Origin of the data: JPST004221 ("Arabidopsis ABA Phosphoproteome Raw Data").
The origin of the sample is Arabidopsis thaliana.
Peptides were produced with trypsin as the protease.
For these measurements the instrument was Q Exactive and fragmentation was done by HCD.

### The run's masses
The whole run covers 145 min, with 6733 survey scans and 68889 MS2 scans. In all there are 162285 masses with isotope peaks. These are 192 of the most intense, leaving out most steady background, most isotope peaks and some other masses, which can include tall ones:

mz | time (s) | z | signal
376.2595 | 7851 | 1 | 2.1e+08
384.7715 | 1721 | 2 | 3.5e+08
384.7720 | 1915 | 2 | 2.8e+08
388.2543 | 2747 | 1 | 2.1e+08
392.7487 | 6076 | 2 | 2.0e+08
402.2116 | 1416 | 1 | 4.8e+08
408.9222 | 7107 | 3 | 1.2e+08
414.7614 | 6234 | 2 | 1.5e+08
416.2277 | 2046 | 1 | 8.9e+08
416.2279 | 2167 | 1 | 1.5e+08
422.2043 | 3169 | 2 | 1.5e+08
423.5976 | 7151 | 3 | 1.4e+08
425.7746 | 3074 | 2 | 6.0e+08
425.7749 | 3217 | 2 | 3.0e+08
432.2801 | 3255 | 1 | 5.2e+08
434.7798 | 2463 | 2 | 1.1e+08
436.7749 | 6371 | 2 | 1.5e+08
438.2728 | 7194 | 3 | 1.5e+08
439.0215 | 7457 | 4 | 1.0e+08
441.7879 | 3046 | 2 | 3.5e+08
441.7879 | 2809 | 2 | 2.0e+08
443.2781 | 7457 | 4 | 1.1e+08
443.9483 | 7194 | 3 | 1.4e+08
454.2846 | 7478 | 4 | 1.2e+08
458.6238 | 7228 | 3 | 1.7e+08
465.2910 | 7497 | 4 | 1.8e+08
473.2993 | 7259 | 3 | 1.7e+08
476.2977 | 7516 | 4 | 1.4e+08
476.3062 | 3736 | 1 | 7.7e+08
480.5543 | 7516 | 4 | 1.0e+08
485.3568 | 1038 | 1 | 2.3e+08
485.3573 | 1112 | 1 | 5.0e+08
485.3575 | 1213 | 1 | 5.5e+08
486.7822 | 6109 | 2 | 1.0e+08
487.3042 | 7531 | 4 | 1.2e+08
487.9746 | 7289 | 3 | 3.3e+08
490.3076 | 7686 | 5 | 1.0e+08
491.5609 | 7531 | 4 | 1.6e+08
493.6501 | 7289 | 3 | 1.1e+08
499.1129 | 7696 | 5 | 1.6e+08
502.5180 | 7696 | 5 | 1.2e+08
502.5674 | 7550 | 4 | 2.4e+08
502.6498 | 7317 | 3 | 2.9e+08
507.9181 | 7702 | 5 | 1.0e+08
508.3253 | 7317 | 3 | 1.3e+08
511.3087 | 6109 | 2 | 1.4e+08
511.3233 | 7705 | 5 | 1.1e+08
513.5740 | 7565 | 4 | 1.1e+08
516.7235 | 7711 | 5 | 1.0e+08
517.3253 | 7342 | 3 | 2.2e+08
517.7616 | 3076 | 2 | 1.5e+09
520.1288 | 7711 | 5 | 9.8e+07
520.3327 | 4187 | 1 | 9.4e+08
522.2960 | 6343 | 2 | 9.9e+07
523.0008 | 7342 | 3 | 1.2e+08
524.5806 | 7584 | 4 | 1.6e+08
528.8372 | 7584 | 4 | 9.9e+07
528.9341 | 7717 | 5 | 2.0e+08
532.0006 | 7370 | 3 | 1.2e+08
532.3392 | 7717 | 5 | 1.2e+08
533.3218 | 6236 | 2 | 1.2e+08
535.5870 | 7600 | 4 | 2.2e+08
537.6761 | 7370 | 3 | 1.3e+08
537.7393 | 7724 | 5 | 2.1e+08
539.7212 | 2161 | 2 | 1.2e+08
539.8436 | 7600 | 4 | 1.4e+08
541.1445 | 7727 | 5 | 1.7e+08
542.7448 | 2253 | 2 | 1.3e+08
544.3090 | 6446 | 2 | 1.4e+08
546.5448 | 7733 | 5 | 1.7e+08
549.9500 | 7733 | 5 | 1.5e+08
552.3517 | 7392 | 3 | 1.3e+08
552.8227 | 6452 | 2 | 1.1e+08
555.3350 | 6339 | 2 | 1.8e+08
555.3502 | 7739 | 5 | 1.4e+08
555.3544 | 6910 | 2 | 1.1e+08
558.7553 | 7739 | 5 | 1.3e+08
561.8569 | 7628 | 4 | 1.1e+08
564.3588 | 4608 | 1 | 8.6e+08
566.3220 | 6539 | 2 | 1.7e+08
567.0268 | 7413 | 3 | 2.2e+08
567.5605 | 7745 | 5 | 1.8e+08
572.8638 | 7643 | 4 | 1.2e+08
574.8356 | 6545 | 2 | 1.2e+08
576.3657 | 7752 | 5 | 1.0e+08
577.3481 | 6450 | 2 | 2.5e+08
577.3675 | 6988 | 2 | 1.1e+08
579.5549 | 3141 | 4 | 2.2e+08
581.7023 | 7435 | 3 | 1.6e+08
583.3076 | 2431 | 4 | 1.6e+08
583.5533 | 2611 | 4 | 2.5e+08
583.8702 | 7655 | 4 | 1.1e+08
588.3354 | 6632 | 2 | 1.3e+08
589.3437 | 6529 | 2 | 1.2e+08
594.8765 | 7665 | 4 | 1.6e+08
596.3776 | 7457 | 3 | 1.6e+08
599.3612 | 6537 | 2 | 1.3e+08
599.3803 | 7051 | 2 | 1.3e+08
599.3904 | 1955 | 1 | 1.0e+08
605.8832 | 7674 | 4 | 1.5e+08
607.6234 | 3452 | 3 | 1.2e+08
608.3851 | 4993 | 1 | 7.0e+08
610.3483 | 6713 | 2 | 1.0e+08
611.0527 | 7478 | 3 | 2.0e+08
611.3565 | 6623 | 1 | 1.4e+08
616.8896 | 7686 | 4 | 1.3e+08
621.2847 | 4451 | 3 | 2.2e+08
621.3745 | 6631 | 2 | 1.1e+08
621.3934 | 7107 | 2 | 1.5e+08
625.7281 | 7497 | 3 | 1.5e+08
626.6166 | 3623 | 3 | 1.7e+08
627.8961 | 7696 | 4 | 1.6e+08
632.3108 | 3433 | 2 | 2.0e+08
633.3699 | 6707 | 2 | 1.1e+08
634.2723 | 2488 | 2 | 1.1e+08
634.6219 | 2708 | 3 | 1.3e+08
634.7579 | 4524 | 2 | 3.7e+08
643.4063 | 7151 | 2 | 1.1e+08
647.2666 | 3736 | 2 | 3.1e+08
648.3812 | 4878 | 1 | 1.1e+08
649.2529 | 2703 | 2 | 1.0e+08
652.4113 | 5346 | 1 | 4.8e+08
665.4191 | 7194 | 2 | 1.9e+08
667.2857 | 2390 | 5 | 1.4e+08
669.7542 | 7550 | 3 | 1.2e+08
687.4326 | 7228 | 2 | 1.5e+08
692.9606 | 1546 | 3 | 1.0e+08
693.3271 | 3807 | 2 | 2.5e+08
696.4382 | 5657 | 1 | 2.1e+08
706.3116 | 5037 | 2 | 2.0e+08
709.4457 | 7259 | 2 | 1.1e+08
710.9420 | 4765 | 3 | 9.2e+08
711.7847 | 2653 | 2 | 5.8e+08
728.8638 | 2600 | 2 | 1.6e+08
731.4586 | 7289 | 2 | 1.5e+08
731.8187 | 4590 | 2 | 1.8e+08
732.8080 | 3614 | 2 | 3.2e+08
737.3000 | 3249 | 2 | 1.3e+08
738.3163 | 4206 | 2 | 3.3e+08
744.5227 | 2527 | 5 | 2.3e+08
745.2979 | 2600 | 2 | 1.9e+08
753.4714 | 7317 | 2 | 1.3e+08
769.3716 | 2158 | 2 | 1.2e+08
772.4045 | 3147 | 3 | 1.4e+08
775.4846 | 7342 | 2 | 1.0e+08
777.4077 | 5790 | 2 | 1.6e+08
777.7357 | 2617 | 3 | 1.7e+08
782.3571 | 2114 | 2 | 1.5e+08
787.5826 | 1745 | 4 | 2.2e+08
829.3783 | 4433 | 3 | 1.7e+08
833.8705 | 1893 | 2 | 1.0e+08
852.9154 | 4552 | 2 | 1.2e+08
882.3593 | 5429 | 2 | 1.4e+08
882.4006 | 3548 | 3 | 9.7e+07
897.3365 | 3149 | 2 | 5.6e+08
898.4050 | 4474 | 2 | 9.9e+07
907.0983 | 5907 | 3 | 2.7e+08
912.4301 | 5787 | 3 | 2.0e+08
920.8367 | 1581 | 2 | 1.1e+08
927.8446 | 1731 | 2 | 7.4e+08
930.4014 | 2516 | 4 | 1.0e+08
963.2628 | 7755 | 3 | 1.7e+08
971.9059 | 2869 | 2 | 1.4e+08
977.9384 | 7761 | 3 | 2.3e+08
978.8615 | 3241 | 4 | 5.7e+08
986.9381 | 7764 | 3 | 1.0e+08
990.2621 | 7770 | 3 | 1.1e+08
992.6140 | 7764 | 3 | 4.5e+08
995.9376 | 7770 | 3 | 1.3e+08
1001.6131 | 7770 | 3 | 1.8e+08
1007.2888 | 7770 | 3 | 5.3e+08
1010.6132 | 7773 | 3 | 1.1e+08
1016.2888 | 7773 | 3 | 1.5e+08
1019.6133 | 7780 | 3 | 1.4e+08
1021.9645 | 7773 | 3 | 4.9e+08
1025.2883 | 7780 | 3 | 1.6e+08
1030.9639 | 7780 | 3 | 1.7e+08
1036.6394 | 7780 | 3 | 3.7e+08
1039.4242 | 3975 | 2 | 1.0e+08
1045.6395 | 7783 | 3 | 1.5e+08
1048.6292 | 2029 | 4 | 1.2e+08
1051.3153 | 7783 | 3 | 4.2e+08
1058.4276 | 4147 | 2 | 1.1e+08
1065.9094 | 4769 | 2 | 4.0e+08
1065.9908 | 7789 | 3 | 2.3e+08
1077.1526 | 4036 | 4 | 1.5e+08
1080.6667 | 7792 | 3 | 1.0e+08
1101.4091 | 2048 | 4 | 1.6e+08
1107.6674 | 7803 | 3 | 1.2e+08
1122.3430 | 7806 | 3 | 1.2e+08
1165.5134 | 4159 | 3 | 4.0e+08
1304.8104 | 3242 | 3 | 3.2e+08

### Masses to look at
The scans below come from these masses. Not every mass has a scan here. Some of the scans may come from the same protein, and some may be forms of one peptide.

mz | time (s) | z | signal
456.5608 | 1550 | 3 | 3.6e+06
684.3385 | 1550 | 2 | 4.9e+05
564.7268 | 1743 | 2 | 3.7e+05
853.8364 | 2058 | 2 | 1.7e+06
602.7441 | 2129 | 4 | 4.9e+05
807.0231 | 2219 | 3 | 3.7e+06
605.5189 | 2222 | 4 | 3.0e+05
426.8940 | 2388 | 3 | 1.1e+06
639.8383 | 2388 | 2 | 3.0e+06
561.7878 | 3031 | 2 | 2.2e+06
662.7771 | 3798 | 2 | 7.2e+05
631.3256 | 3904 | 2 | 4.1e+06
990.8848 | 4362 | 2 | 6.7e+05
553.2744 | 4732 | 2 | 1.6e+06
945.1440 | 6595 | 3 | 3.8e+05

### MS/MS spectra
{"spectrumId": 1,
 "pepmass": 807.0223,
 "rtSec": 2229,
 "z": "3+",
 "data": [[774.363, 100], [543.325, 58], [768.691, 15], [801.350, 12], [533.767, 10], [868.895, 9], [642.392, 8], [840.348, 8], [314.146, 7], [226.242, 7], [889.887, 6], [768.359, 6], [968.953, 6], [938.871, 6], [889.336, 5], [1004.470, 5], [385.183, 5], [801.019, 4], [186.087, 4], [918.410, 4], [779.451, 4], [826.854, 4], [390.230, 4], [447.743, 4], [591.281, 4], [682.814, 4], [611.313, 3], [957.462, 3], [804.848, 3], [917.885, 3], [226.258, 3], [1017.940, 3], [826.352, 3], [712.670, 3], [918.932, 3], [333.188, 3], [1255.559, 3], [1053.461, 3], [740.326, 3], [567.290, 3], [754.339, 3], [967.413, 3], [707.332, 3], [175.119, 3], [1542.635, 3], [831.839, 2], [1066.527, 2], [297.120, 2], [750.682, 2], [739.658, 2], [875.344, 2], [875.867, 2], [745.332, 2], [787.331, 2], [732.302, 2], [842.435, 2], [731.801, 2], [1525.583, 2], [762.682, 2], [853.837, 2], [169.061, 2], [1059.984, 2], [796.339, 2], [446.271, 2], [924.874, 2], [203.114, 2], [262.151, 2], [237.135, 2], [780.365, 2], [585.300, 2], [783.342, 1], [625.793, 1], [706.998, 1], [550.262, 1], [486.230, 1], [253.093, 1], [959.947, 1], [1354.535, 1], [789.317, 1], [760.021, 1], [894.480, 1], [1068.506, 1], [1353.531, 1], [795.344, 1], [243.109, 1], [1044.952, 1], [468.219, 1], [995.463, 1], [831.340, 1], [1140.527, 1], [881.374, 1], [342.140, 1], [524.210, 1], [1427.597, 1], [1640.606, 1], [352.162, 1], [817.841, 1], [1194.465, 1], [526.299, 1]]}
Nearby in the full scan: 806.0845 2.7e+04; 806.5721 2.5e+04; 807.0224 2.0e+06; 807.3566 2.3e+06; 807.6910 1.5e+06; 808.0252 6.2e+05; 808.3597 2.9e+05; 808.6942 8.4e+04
ID: ANQATVKEDNS[Phospho]DGDDHVPIASR 99%
Annotated peaks: 774.363 -> precursor-H3PO4+++, 543.325 -> y5, 801.350 -> precursor-NH3+++, 533.767 -> y10++, 868.895 -> y16-H3PO4++, 642.392 -> y6, 840.348 -> b16-H3PO4++, 314.146 -> b3, 889.887 -> b17-H3PO4++, 968.953 -> y18-H3PO4++, 938.871 -> b17++, 889.336 -> b16++, 1004.470 -> y19-H3PO4++, 385.183 -> b4, 801.019 -> precursor-H2O+++, 186.087 -> b2, 779.451 -> y7, 390.230 -> y7++, 447.743 -> y8++, 591.281 -> y11++, 682.814 -> y13-H3PO4++, 957.462 -> b9, 804.848 -> y15-H3PO4++, 917.885 -> y16++, 1017.940 -> y18++, 333.188 -> y3, 1255.559 -> b12-H3PO4, 1053.461 -> y19++, 740.326 -> y14-H3PO4++, 567.290 -> b6-H2O, 967.413 -> y17++, 175.119 -> y1, 1542.635 -> b15-H3PO4, 1066.527 -> y10, 297.120 -> b3-NH3, 745.332 -> y20+++, 732.302 -> y13++ M+1, 842.435 -> b8, 731.801 -> y13++, 1525.583 -> b14, 853.837 -> y15++, 169.061 -> b2-NH3, 446.271 -> y4, 262.151 -> y2, 237.135 -> int HV, 585.300 -> b6, 783.342 -> y21+++, 625.793 -> y12-H3PO4++, 486.230 -> b5, 253.093 -> int DH, 1354.535 -> b12 M+1, 789.317 -> y14++, 894.480 -> y8, 1068.506 -> y20-H3PO4++, 1353.531 -> b12, 243.109 -> int NQ, 1044.952 -> y19-NH3++, 468.219 -> b5-H2O, 1140.527 -> b11-H3PO4, 1427.597 -> b14-H3PO4, 1640.606 -> b15, 352.162 -> int DHV, 526.299 -> y5-NH3

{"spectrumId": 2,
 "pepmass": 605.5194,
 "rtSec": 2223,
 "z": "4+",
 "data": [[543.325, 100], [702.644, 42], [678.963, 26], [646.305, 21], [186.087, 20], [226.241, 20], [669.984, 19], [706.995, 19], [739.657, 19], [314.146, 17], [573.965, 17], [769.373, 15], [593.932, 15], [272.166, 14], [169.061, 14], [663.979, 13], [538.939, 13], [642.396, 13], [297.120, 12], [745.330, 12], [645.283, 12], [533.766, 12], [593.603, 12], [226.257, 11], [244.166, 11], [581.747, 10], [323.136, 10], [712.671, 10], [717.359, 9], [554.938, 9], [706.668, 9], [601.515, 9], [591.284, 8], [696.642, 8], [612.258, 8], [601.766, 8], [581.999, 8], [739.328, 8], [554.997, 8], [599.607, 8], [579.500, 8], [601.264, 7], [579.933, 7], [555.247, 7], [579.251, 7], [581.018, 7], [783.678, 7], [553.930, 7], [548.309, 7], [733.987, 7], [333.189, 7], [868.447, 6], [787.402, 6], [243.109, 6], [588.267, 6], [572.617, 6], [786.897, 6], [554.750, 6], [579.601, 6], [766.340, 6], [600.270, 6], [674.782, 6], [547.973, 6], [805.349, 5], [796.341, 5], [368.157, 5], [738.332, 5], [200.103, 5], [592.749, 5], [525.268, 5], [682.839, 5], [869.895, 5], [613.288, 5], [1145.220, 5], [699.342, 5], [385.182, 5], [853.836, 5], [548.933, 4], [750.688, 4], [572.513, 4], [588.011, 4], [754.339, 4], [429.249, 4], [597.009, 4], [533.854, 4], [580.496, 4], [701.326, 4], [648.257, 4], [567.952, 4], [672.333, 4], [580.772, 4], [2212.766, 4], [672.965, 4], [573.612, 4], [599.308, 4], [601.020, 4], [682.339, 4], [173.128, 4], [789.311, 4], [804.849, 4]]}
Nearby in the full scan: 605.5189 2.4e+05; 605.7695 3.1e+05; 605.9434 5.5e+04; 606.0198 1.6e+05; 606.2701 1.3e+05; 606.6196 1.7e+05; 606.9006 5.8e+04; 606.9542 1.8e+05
Same neutral mass as scan 1, in a different charge state and at about the same time. The peaks in common include scan 1's y3, y5, y6, y10++, y11++, y14++, y15++ and y20+++.
ID: ANQATVKEDNS[Phospho]DGDDHVPIASR 99%
Annotated peaks: 543.325 -> y5, 702.644 -> y19+++, 678.963 -> y18+++, 186.087 -> b2, 314.146 -> b3, 272.166 -> y5++, 169.061 -> b2-NH3, 642.396 -> y6, 297.120 -> b3-NH3, 745.330 -> y20+++, 645.283 -> y17+++, 533.766 -> y10++, 601.515 -> precursor-NH3++++ M+1, 591.284 -> y11++, 612.258 -> y16+++, 601.766 -> precursor-NH3++++ M+2, 601.264 -> precursor-NH3++++, 333.189 -> y3, 674.782 -> y12++, 805.349 -> y15-H3PO4++ M+1, 368.157 -> b4-NH3, 385.182 -> b4, 853.836 -> y15++, 429.249 -> y4-NH3, 601.020 -> precursor-H2O++++, 789.311 -> y14++, 804.849 -> y15-H3PO4++

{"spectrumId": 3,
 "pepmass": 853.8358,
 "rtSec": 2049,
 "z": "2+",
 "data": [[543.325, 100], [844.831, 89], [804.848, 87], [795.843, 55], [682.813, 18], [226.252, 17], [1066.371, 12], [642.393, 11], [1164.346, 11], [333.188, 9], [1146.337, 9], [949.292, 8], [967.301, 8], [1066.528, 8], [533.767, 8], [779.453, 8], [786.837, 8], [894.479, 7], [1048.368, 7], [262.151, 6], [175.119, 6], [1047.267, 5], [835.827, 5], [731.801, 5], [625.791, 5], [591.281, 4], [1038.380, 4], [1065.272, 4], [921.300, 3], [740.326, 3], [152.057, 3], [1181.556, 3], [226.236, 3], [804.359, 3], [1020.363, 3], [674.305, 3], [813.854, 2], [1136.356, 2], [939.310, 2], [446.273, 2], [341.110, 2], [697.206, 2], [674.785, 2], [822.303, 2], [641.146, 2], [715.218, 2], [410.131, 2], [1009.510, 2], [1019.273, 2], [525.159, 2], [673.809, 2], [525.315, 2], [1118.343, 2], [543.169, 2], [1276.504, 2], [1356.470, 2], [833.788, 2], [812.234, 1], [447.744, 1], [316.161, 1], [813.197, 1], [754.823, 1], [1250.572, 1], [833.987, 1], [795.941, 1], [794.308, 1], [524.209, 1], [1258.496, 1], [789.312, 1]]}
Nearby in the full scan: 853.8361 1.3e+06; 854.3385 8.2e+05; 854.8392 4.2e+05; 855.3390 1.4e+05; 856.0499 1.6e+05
Compared with scan 1, the neutral mass is about 712.39 Da lighter. The peaks in common include scan 1's y7, y8, y8++, y10, y10++, y11++, y13++ and y14++. Shifted by that mass: that scan's b12 to 641.146 (b5 here), b14 to 813.197 (b7 here).
ID: EDNS[Phospho]DGDDHVPIASR 99%
Annotated peaks: 543.325 -> y5, 844.831 -> precursor-H2O++, 804.848 -> precursor-H3PO4++, 682.813 -> y13-H3PO4++, 1066.371 -> b10-H3PO4, 642.393 -> y6, 1164.346 -> b10, 333.188 -> y3, 1146.337 -> b10-H2O, 967.301 -> b9-H3PO4, 1066.528 -> y10, 533.767 -> y10++, 779.453 -> y7, 894.479 -> y8, 262.151 -> y2, 175.119 -> y1, 1047.267 -> b9-H2O, 731.801 -> y13++, 625.791 -> y12-H3PO4++, 591.281 -> y11++, 1065.272 -> b9, 740.326 -> y14-H3PO4++, 1181.556 -> y11, 1136.356 -> a10, 446.273 -> y4, 341.110 -> b3-H2O, 674.785 -> y12++, 641.146 -> b5, 715.218 -> b7-H3PO4, 1009.510 -> y9, 525.315 -> y5-H2O, 543.169 -> b5-H3PO4, 1276.504 -> b12-H3PO4, 1356.470 -> b12-H2O, 447.744 -> y8++, 316.161 -> y3-NH3, 813.197 -> b7, 1250.572 -> y12-H3PO4, 789.312 -> y14++

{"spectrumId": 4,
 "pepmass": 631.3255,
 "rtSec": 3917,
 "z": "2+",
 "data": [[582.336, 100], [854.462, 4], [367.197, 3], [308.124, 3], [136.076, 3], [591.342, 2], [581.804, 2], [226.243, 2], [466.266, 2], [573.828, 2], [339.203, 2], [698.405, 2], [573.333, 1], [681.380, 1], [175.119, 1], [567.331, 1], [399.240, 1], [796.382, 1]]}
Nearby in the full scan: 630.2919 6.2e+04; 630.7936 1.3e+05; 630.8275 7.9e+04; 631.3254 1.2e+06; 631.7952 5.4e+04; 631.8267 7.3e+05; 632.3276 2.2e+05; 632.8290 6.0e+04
ID: [Gln->pyro-Glu]-QAALVLNAS[Phospho]RR 90%
Annotated peaks: 582.336 -> precursor-H3PO4++, 367.197 -> b4, 466.266 -> b5, 339.203 -> a4, 698.405 -> y6-H3PO4, 175.119 -> y1, 399.240 -> y7-H3PO4++, 796.382 -> y6

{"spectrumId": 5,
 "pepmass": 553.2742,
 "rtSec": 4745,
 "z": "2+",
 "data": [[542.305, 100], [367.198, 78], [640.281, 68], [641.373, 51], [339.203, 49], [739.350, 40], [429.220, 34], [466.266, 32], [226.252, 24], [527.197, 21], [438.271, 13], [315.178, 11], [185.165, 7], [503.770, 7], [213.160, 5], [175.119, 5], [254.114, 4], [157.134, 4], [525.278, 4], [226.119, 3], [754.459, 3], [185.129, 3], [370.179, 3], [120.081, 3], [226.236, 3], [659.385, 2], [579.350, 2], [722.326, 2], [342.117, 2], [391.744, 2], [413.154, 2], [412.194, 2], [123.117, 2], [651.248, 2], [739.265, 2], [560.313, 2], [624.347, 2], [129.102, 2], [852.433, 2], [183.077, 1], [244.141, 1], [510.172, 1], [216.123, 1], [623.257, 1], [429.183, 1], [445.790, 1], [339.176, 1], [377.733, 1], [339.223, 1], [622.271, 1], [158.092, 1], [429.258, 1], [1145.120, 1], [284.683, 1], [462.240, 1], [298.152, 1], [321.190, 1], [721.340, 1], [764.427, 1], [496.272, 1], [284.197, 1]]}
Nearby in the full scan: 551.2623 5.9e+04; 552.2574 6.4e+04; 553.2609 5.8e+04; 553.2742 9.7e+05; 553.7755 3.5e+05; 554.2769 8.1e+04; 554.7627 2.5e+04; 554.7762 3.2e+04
Relative to scan 4, the neutral mass is about 156.10 Da lighter. Recurring here: that scan's b4, b5 and y1. Shifted by that mass: that scan's y6 to 640.281 (y5 here).
ID: [Gln->pyro-Glu]-QAALVLNAS[Phospho]R 99%
Annotated peaks: 542.305 -> y5-H3PO4, 367.198 -> b4, 640.281 -> y5, 641.373 -> y6-H3PO4, 339.203 -> a4, 739.350 -> y6, 429.220 -> y4-H3PO4, 466.266 -> b5, 527.197 -> y4, 438.271 -> a5, 315.178 -> y3-H3PO4, 185.165 -> int LV-CO, 213.160 -> int LV, 175.119 -> y1, 254.114 -> b3, 157.134 -> int AL-CO, 226.119 -> a3, 754.459 -> y7-H3PO4, 185.129 -> int AL, 370.179 -> y6++, 579.350 -> b6, 722.326 -> y6-NH3, 342.117 -> y2, 413.154 -> y3, 852.433 -> y7, 183.077 -> b2, 244.141 -> y2-H3PO4, 510.172 -> y4-NH3, 623.257 -> y5-NH3, 377.733 -> y7-H3PO4++, 622.271 -> y5-H2O, 158.092 -> y1-NH3, 462.240 -> y8++, 321.190 -> y6-H3PO4++, 721.340 -> y6-H2O, 764.427 -> b8, 284.197 -> int ALV

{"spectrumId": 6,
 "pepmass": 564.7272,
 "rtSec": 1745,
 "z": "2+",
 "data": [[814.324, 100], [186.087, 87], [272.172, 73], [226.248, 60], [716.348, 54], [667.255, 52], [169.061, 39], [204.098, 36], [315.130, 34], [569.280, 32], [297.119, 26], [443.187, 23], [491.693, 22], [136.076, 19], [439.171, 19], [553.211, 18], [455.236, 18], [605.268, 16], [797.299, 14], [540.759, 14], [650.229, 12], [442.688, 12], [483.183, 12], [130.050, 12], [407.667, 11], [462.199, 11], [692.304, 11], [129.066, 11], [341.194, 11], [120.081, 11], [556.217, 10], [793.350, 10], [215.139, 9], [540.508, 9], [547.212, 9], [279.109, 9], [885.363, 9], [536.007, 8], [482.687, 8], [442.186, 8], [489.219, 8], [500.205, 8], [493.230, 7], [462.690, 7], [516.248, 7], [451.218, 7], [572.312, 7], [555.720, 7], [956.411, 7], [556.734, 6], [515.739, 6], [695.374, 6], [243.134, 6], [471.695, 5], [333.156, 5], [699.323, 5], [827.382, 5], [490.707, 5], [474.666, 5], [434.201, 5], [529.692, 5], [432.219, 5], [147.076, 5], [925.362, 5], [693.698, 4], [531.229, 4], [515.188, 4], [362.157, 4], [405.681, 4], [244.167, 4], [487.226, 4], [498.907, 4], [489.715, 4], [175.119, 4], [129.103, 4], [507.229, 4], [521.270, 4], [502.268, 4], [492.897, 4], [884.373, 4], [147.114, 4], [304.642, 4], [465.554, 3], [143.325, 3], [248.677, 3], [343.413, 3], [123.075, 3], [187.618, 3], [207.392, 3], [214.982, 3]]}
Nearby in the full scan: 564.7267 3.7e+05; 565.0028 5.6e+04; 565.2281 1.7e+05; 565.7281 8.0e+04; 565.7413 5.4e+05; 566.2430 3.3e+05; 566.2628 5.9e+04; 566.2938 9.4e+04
ID: [Acetyl]-SGQFNNS[Phospho]PR 99%
Annotated peaks: 814.324 -> y6, 186.087 -> int GQ, 272.172 -> y2, 716.348 -> y6-H3PO4, 667.255 -> y5, 169.061 -> b2-H2O, 315.130 -> b3, 569.280 -> y5-H3PO4, 297.119 -> b3-H2O, 491.693 -> y8-NH3++, 439.171 -> y3, 553.211 -> y4, 455.236 -> y4-H3PO4, 797.299 -> y6-NH3, 650.229 -> y5-NH3, 130.050 -> b1, 407.667 -> y6++, 462.199 -> b4, 341.194 -> y3-H3PO4, 120.081 -> F immonium, 556.217 -> precursor-NH3++, 500.205 -> y8++, 462.690 -> y7-H2O++, 451.218 -> y8-H3PO4++, 555.720 -> precursor-H2O++, 515.739 -> precursor-H3PO4++, 471.695 -> y7++, 333.156 -> int GQF, 434.201 -> a4, 925.362 -> y7-NH3, 175.119 -> y1

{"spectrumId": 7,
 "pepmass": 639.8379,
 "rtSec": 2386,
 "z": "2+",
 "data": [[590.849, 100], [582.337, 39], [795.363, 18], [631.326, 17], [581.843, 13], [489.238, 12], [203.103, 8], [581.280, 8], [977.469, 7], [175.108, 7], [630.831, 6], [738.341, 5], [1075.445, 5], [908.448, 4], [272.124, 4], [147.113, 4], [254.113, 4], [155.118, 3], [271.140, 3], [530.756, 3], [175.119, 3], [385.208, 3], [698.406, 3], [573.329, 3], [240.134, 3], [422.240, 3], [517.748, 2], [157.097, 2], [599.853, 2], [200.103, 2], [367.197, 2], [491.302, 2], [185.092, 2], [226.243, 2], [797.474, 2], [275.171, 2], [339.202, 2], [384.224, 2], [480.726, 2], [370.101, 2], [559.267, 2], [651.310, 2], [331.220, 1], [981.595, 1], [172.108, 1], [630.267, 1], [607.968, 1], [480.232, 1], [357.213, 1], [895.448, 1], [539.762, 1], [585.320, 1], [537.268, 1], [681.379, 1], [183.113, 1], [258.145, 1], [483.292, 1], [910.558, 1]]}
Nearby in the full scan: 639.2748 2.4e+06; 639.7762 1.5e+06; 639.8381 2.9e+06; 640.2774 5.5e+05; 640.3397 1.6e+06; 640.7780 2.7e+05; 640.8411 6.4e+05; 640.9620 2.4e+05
Compared with scan 4, the neutral mass is about 17.02 Da heavier. Recurring here: scan 4's y1. Moved by the same mass: scan 4's b4 to 384.224, b5 to 483.292.
ID: QAALVLNAS[Phospho]RR 99%
Annotated peaks: 590.849 -> precursor-H3PO4++, 631.326 -> precursor-NH3++, 630.831 -> precursor-H2O++, 254.113 -> b3-NH3, 271.140 -> b3, 175.119 -> y1, 698.406 -> y6-H3PO4, 200.103 -> b2, 367.197 -> b4-NH3, 491.302 -> y9-H3PO4++, 797.474 -> y7-H3PO4, 384.224 -> b4, 331.220 -> y2, 981.595 -> y9-H3PO4, 172.108 -> a2, 895.448 -> y7, 585.320 -> y5-H3PO4, 483.292 -> b5, 910.558 -> y8-H3PO4

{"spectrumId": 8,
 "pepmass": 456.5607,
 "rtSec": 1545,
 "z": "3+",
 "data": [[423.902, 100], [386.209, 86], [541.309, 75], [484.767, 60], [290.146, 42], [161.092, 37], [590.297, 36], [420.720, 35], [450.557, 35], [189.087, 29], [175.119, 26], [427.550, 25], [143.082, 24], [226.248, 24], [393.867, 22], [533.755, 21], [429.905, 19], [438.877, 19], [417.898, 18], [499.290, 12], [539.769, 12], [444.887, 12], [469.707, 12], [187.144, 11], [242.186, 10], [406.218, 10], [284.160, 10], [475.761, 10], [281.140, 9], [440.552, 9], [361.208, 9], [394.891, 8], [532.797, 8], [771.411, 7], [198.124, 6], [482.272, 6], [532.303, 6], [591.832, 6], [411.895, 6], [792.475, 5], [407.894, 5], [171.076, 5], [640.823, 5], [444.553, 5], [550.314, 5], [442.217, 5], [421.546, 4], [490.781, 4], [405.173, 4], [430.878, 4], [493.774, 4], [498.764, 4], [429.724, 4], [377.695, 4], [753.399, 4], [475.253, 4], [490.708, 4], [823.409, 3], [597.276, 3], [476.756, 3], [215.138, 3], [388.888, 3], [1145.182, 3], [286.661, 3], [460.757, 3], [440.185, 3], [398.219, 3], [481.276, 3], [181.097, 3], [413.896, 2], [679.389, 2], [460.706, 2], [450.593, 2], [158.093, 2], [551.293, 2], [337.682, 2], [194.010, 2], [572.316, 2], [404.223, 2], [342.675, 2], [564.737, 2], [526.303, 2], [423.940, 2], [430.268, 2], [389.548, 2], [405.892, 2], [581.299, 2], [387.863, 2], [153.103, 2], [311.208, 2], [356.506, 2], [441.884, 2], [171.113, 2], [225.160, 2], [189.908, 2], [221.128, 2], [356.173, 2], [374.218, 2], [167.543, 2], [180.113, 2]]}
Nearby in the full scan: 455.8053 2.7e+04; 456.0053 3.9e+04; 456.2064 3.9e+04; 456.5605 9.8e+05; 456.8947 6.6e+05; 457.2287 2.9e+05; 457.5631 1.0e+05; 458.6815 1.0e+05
ID: STLKS[Phospho]PLRDDR 99%
Annotated peaks: 423.902 -> precursor-H3PO4+++, 386.209 -> y6++, 541.309 -> y9-H3PO4++, 484.767 -> y8-H3PO4++, 290.146 -> y2, 161.092 -> a2, 590.297 -> y9++, 420.720 -> y7-H3PO4++, 450.557 -> precursor-H2O+++, 189.087 -> b2, 175.119 -> y1, 427.550 -> y10+++, 393.867 -> y9+++, 533.755 -> y8++, 499.290 -> b5-H3PO4, 539.769 -> b9++, 469.707 -> y7++, 187.144 -> int TL-CO, 242.186 -> int LK, 284.160 -> b3-H2O, 281.140 -> y4++, 771.411 -> y6, 482.272 -> int PLRD, 591.832 -> y10-H3PO4++, 171.076 -> b2-H2O, 640.823 -> y10++, 490.781 -> b9-H3PO4++, 405.173 -> y3, 377.695 -> y6-NH3++, 753.399 -> y6-H2O, 215.138 -> int TL, 460.706 -> y7-H2O++, 158.093 -> y1-NH3, 337.682 -> y5++, 430.268 -> b4, 356.506 -> y8+++ M+1, 356.173 -> y8+++

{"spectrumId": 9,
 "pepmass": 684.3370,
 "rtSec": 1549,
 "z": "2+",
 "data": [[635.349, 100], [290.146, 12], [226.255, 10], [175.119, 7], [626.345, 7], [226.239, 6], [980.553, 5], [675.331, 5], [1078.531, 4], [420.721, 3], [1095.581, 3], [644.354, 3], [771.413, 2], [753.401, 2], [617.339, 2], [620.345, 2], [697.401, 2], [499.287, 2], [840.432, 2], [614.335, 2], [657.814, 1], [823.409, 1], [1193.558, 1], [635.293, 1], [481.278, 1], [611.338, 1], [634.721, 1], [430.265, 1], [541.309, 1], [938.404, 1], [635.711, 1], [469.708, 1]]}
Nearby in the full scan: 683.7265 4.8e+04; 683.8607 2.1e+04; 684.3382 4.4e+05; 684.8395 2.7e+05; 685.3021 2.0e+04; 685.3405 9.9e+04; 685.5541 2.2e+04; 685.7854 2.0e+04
Same neutral mass as scan 8, in a different charge state and at about the same time. Recurring here: scan 8's b4, y1, y2, y6 and y7++.
ID: STLKS[Phospho]PLRDDR 99%
Annotated peaks: 635.349 -> precursor-H3PO4++, 290.146 -> y2, 175.119 -> y1, 980.553 -> b9-H3PO4, 675.331 -> precursor-H2O++, 1078.531 -> b9, 420.721 -> y7-H3PO4++, 1095.581 -> b10-H3PO4, 771.413 -> y6, 753.401 -> y6-H2O, 499.287 -> b5-H3PO4, 840.432 -> y7-H3PO4, 1193.558 -> b10, 430.265 -> b4, 541.309 -> y9-H3PO4++, 938.404 -> y7, 469.708 -> y7++

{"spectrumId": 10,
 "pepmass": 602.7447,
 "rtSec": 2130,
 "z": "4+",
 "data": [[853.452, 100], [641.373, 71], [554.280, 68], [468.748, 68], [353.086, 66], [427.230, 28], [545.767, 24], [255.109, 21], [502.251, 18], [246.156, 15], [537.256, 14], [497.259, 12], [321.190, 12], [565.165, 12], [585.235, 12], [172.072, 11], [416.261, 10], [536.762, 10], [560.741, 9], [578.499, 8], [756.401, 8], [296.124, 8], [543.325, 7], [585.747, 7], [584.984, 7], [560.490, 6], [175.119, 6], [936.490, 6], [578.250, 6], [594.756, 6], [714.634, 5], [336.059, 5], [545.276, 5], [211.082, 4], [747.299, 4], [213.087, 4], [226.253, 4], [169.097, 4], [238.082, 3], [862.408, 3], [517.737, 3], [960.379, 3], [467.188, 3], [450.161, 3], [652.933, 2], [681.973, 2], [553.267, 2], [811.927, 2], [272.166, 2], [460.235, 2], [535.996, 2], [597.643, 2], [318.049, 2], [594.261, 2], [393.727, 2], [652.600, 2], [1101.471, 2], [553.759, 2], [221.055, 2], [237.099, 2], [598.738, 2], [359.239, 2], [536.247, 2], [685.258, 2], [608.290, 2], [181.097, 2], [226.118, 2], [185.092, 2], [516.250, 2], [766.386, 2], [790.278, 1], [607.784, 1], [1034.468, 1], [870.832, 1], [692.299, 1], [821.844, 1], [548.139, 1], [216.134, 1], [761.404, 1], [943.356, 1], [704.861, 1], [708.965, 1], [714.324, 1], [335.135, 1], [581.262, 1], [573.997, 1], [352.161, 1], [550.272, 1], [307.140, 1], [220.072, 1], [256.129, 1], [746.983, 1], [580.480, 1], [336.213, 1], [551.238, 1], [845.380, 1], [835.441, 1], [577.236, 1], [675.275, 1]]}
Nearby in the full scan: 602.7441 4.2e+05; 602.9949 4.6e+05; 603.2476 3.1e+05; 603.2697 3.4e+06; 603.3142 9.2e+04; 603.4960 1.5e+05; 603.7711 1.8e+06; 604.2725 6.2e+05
ID: APSVSKS[Phospho]DDEDS[Phospho]EDDKPLSAR 70%; alternatively APSVS[Phospho]KSDDEDS[Phospho]EDDKPLSAR 15%
The peaks do not settle the modification site.
Annotated peaks, taking the likeliest candidate: 246.156 -> y2, 585.235 -> y20++++ M+1, 578.499 -> precursor-H3PO4++++ M+1, 543.325 -> y5, 584.984 -> y20++++, 175.119 -> y1, 578.250 -> precursor-H3PO4++++, 747.299 -> y19+++, 169.097 -> b2, 272.166 -> y5++, 393.727 -> y7++, 685.258 -> y17+++, 608.290 -> y11-H3PO4++ M+1, 607.784 -> y11-H3PO4++, 870.832 -> y15-H3PO4++, 550.272 -> y10-H3PO4++, 256.129 -> b3, 336.213 -> y6++

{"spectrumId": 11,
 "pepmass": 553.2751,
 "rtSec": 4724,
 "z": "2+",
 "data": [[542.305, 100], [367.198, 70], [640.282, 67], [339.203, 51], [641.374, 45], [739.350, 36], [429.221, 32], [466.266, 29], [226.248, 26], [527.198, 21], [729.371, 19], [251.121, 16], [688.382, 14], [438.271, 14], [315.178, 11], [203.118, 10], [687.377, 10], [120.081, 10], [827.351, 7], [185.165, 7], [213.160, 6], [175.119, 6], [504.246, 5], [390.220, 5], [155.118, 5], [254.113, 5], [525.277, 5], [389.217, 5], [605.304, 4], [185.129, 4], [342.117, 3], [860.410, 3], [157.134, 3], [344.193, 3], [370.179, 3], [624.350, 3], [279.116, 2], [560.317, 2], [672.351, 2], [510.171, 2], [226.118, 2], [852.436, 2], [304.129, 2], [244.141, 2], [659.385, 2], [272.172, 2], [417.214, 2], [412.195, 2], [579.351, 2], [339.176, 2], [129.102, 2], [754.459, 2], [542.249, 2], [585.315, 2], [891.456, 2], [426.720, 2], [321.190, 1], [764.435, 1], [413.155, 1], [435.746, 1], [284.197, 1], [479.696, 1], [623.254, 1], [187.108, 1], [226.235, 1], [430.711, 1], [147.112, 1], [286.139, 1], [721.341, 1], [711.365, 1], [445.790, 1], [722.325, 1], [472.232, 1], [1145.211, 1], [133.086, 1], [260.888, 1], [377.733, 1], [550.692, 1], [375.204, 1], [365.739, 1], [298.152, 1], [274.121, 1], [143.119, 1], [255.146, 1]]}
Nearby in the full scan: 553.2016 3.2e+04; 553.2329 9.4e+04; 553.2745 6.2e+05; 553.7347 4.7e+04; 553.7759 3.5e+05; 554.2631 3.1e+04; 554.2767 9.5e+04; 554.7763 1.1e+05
The same precursor as scan 5 and at about the same time. Shared peaks include that scan's y1, y2, y3, y4, y5, y6, y6++ and y7.
ID: [Gln->pyro-Glu]-QAALVLNAS[Phospho]R 99%
Annotated peaks: 542.305 -> y5-H3PO4, 367.198 -> b4, 640.282 -> y5, 339.203 -> a4, 641.374 -> y6-H3PO4, 739.350 -> y6, 429.221 -> y4-H3PO4, 466.266 -> b5, 527.198 -> y4, 438.271 -> a5, 315.178 -> y3-H3PO4, 185.165 -> int LV-CO, 213.160 -> int LV, 175.119 -> y1, 254.113 -> b3, 185.129 -> int AL, 342.117 -> y2, 157.134 -> int AL-CO, 370.179 -> y6++, 510.171 -> y4-NH3, 226.118 -> a3, 852.436 -> y7, 244.141 -> y2-H3PO4, 579.351 -> b6, 754.459 -> y7-H3PO4, 426.720 -> y7++, 321.190 -> y6-H3PO4++, 764.435 -> b8, 413.155 -> y3, 284.197 -> int ALV, 623.254 -> y5-NH3, 721.341 -> y6-H2O, 722.325 -> y6-NH3, 377.733 -> y7-H3PO4++

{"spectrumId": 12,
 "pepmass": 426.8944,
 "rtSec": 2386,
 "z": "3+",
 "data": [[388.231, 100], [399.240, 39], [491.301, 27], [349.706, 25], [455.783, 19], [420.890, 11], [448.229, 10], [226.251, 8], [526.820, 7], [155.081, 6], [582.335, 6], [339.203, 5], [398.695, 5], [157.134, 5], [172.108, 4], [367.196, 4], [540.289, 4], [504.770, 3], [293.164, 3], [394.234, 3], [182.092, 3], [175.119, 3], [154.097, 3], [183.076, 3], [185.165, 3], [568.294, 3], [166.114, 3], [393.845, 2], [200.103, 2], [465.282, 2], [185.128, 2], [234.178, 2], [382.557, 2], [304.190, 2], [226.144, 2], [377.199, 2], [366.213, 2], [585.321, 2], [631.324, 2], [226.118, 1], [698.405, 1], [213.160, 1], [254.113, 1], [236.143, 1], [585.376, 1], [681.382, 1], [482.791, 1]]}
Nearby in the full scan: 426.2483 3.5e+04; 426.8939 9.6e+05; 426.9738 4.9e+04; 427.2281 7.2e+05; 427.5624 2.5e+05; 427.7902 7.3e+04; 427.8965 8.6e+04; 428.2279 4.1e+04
ID: QAALVLNAS[Phospho]RR 99%
Annotated peaks: 399.240 -> y7-H3PO4++, 491.301 -> y9-H3PO4++, 349.706 -> y6-H3PO4++, 455.783 -> y8-H3PO4++, 420.890 -> precursor-H2O+++, 448.229 -> y7++, 526.820 -> y10-H3PO4++, 398.695 -> y6++, 157.134 -> int AL-CO, 172.108 -> a2, 367.196 -> b4-NH3, 540.289 -> y9++, 504.770 -> y8++, 293.164 -> y5-H3PO4++, 394.234 -> precursor-H3PO4+++, 182.092 -> b2-H2O, 175.119 -> y1, 183.076 -> b2-NH3, 185.165 -> int LV-CO, 166.114 -> y2++, 200.103 -> b2, 465.282 -> b5-H2O, 185.128 -> int AL, 366.213 -> b4-H2O, 585.321 -> y5-H3PO4, 698.405 -> y6-H3PO4, 213.160 -> int LV, 254.113 -> b3-NH3, 236.143 -> y4-H3PO4++

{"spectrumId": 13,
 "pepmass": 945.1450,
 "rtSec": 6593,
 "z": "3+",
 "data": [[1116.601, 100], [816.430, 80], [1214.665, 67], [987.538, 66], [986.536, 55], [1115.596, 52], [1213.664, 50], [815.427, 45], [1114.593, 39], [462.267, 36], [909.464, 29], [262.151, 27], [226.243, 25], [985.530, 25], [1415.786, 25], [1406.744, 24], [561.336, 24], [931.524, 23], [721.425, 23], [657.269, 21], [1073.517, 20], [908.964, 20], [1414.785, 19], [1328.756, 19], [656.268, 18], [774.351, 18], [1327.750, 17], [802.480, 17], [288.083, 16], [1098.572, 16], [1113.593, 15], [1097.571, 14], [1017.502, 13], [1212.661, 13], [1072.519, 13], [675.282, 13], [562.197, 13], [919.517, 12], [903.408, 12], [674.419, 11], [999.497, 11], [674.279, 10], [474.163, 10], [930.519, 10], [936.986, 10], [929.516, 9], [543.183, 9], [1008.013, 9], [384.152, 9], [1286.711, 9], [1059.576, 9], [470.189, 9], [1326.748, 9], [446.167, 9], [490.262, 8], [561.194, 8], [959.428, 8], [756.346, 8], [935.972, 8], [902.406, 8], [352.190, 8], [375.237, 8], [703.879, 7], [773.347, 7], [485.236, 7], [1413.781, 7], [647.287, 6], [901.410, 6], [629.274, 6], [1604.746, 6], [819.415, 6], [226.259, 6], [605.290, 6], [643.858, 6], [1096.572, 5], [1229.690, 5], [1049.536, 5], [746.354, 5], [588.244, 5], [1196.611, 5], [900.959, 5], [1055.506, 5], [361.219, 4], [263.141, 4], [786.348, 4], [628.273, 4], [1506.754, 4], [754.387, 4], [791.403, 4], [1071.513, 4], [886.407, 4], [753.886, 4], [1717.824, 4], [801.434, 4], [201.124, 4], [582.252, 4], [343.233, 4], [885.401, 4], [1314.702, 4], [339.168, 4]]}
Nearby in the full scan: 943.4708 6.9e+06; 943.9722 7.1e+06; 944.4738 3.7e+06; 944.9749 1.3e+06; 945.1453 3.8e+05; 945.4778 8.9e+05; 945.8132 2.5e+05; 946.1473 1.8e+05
ID: VTGIAS[Phospho]PLPTPGGGDFGIGQEQIVSISR 95%
Annotated peaks: 1116.601 -> y10, 462.267 -> y4, 909.464 -> y18++ M+1, 262.151 -> y2, 561.336 -> y5, 931.524 -> y8, 721.425 -> b8-H3PO4, 908.964 -> y18++, 802.480 -> y7, 1017.502 -> b10, 1212.661 -> y11-NH3, 919.517 -> b10-H3PO4, 674.419 -> y6, 999.497 -> b10-H2O, 1008.013 -> y20++, 384.152 -> int PGGGD, 1286.711 -> y12, 1059.576 -> y9, 375.237 -> y3, 1604.746 -> b17, 643.858 -> y12++, 1229.690 -> y11, 1506.754 -> b17-H3PO4, 1717.824 -> b18, 201.124 -> b2

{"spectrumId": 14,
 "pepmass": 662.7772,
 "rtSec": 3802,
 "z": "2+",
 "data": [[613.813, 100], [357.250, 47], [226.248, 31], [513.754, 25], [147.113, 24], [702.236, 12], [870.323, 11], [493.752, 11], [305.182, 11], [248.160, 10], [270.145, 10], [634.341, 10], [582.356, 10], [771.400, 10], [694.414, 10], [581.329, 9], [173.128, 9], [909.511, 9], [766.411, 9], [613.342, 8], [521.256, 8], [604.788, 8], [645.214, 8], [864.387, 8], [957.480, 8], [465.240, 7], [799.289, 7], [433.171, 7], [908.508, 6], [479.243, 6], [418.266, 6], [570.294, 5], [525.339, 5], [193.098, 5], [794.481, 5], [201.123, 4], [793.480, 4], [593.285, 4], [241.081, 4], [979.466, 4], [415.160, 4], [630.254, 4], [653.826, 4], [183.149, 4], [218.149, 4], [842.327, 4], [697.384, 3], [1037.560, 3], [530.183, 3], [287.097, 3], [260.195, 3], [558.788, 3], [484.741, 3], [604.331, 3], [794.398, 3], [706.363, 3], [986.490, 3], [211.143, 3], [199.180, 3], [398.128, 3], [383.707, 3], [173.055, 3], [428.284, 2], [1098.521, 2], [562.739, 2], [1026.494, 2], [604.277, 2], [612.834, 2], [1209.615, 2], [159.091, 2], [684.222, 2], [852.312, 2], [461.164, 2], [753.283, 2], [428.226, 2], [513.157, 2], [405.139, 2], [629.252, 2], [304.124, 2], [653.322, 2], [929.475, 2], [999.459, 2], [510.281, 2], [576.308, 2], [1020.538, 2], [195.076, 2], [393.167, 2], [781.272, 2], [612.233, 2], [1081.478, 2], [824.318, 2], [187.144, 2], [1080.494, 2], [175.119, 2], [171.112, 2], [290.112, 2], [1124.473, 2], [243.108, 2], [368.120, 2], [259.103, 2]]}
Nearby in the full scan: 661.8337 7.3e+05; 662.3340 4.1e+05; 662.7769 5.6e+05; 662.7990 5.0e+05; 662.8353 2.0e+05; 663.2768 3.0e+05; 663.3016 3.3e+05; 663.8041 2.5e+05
ID: [Gln->pyro-Glu]-QEGYS[Phospho]DGPAPLK 99%
Annotated peaks: 357.250 -> y3, 147.113 -> y1, 702.236 -> b7-H3PO4, 870.323 -> b9-H3PO4, 493.752 -> y10-H3PO4++, 582.356 -> y6, 766.411 -> y8-H3PO4, 645.214 -> b6-H3PO4, 864.387 -> y8, 465.240 -> y9-H3PO4++, 799.289 -> b8-H3PO4, 433.171 -> a4, 525.339 -> y5, 241.081 -> b2, 697.384 -> y7, 530.183 -> b5-H3PO4, 260.195 -> y2, 986.490 -> y10-H3PO4, 383.707 -> y8-H3PO4++, 428.284 -> y4, 461.164 -> b4, 929.475 -> y9-H3PO4

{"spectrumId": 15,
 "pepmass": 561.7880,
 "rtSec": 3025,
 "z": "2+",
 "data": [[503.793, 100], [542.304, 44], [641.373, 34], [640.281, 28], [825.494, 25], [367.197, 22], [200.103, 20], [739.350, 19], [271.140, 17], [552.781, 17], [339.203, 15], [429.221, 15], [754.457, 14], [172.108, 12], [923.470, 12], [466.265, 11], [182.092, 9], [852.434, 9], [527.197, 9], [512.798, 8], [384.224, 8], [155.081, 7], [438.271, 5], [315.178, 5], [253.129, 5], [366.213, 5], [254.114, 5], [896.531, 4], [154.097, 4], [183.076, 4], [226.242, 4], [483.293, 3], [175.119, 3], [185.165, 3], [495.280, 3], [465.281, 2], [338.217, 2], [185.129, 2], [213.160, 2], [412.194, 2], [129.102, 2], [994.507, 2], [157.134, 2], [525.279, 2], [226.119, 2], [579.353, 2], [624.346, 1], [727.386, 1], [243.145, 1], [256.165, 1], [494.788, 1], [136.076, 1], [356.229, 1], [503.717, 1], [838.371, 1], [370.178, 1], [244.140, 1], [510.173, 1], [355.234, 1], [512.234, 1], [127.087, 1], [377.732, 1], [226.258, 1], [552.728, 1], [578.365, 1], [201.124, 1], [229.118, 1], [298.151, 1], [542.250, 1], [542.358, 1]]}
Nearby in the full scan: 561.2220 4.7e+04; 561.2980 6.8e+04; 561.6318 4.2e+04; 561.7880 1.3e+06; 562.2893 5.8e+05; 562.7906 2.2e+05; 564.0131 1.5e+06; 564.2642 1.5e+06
Relative to scan 11, this peptide measures about 17.03 Da heavier. Recurring here: that scan's y1, y4, y5, y6, y6++ and y7. Shifted by that mass: scan 11's b3 to 271.140, b4 to 384.224, b5 to 483.293.
ID: QAALVLNAS[Phospho]R 99%
Annotated peaks: 542.304 -> y5-H3PO4, 641.373 -> y6-H3PO4, 640.281 -> y5, 825.494 -> y8-H3PO4, 367.197 -> b4-NH3, 200.103 -> b2, 739.350 -> y6, 271.140 -> b3, 552.781 -> precursor-H2O++, 429.221 -> y4-H3PO4, 754.457 -> y7-H3PO4, 172.108 -> a2, 923.470 -> y8, 466.265 -> b5-NH3, 182.092 -> b2-H2O, 852.434 -> y7, 527.197 -> y4, 512.798 -> precursor-H3PO4++, 384.224 -> b4, 315.178 -> y3-H3PO4, 253.129 -> b3-H2O, 366.213 -> b4-H2O, 254.114 -> b3-NH3, 896.531 -> y9-H3PO4, 183.076 -> b2-NH3, 483.293 -> b5, 175.119 -> y1, 185.165 -> int LV-CO, 465.281 -> b5-H2O, 185.129 -> int AL, 213.160 -> int LV, 994.507 -> y9, 157.134 -> int AL-CO, 579.353 -> b6-NH3, 243.145 -> a3, 256.165 -> int AAL, 356.229 -> a4, 370.178 -> y6++, 244.140 -> y2-H3PO4, 510.173 -> y4-NH3, 355.234 -> int AALV, 377.732 -> y7-H3PO4++, 578.365 -> b6-H2O

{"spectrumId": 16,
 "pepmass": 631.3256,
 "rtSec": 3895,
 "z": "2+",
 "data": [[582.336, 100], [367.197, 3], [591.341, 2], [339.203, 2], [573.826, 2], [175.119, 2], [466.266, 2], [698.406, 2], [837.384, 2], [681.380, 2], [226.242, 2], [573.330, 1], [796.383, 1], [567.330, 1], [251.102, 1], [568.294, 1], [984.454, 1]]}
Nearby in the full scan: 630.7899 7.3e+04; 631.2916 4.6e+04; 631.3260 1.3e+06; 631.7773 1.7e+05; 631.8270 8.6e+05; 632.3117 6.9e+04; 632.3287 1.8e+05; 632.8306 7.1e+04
Same precursor as scan 4 and at about the same time. Recurring here: scan 4's b4, b5, y1 and y6.
ID: [Gln->pyro-Glu]-QAALVLNAS[Phospho]RR 90%
Annotated peaks: 582.336 -> precursor-H3PO4++, 367.197 -> b4, 339.203 -> a4, 175.119 -> y1, 466.266 -> b5, 698.406 -> y6-H3PO4, 796.383 -> y6

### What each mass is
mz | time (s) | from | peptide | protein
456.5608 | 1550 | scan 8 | STLKS[Phospho]PLRDDR | TOP1B
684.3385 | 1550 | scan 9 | STLKS[Phospho]PLRDDR | TOP1B
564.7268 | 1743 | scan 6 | [Acetyl]-SGQFNNS[Phospho]PR | ACA10
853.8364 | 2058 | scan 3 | EDNS[Phospho]DGDDHVPIASR | TOP1B
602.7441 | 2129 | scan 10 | APSVSKS[Phospho]DDEDS[Phospho]EDDKPLSAR (site uncertain) | TOP1B
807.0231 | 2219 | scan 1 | ANQATVKEDNS[Phospho]DGDDHVPIASR | TOP1B
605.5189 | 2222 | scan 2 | ANQATVKEDNS[Phospho]DGDDHVPIASR | TOP1B
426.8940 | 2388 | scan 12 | QAALVLNAS[Phospho]RR | ACA10 (or a close relative)
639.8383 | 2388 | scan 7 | QAALVLNAS[Phospho]RR | ACA10 (or a close relative)
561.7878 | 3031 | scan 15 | QAALVLNAS[Phospho]R | ACA10 (or a close relative)
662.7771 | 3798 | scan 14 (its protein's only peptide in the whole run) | [Gln->pyro-Glu]-QEGYS[Phospho]DGPAPLK | SIZ1 (rests on one peptide)
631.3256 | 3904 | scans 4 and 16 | [Gln->pyro-Glu]-QAALVLNAS[Phospho]RR | ACA10 (or a close relative)
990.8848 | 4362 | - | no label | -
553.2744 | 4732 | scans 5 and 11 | [Gln->pyro-Glu]-QAALVLNAS[Phospho]R | ACA10 (or a close relative)
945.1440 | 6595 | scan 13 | VTGIAS[Phospho]PLPTPGGGDFGIGQEQIVSISR | ACA10

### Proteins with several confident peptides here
- Scans 1, 2, 3, 8, 9 and 10: 4 peptides of DNA topoisomerase 1 beta (TOP1B, Q9FJ79). These scans cover residues 97-107, 120-140 and 291-312 of its 917 residues.
- Scans 4, 5, 6, 7, 11, 12, 13, 15 and 16: 4 peptides of Calcium-transporting ATPase 10, plasma membrane-type (ACA10, Q9SZR1). These scans cover residues 2-10, 49-59 and 99-126 of its 1069 residues. 2 of the peptides could also come from a close relative.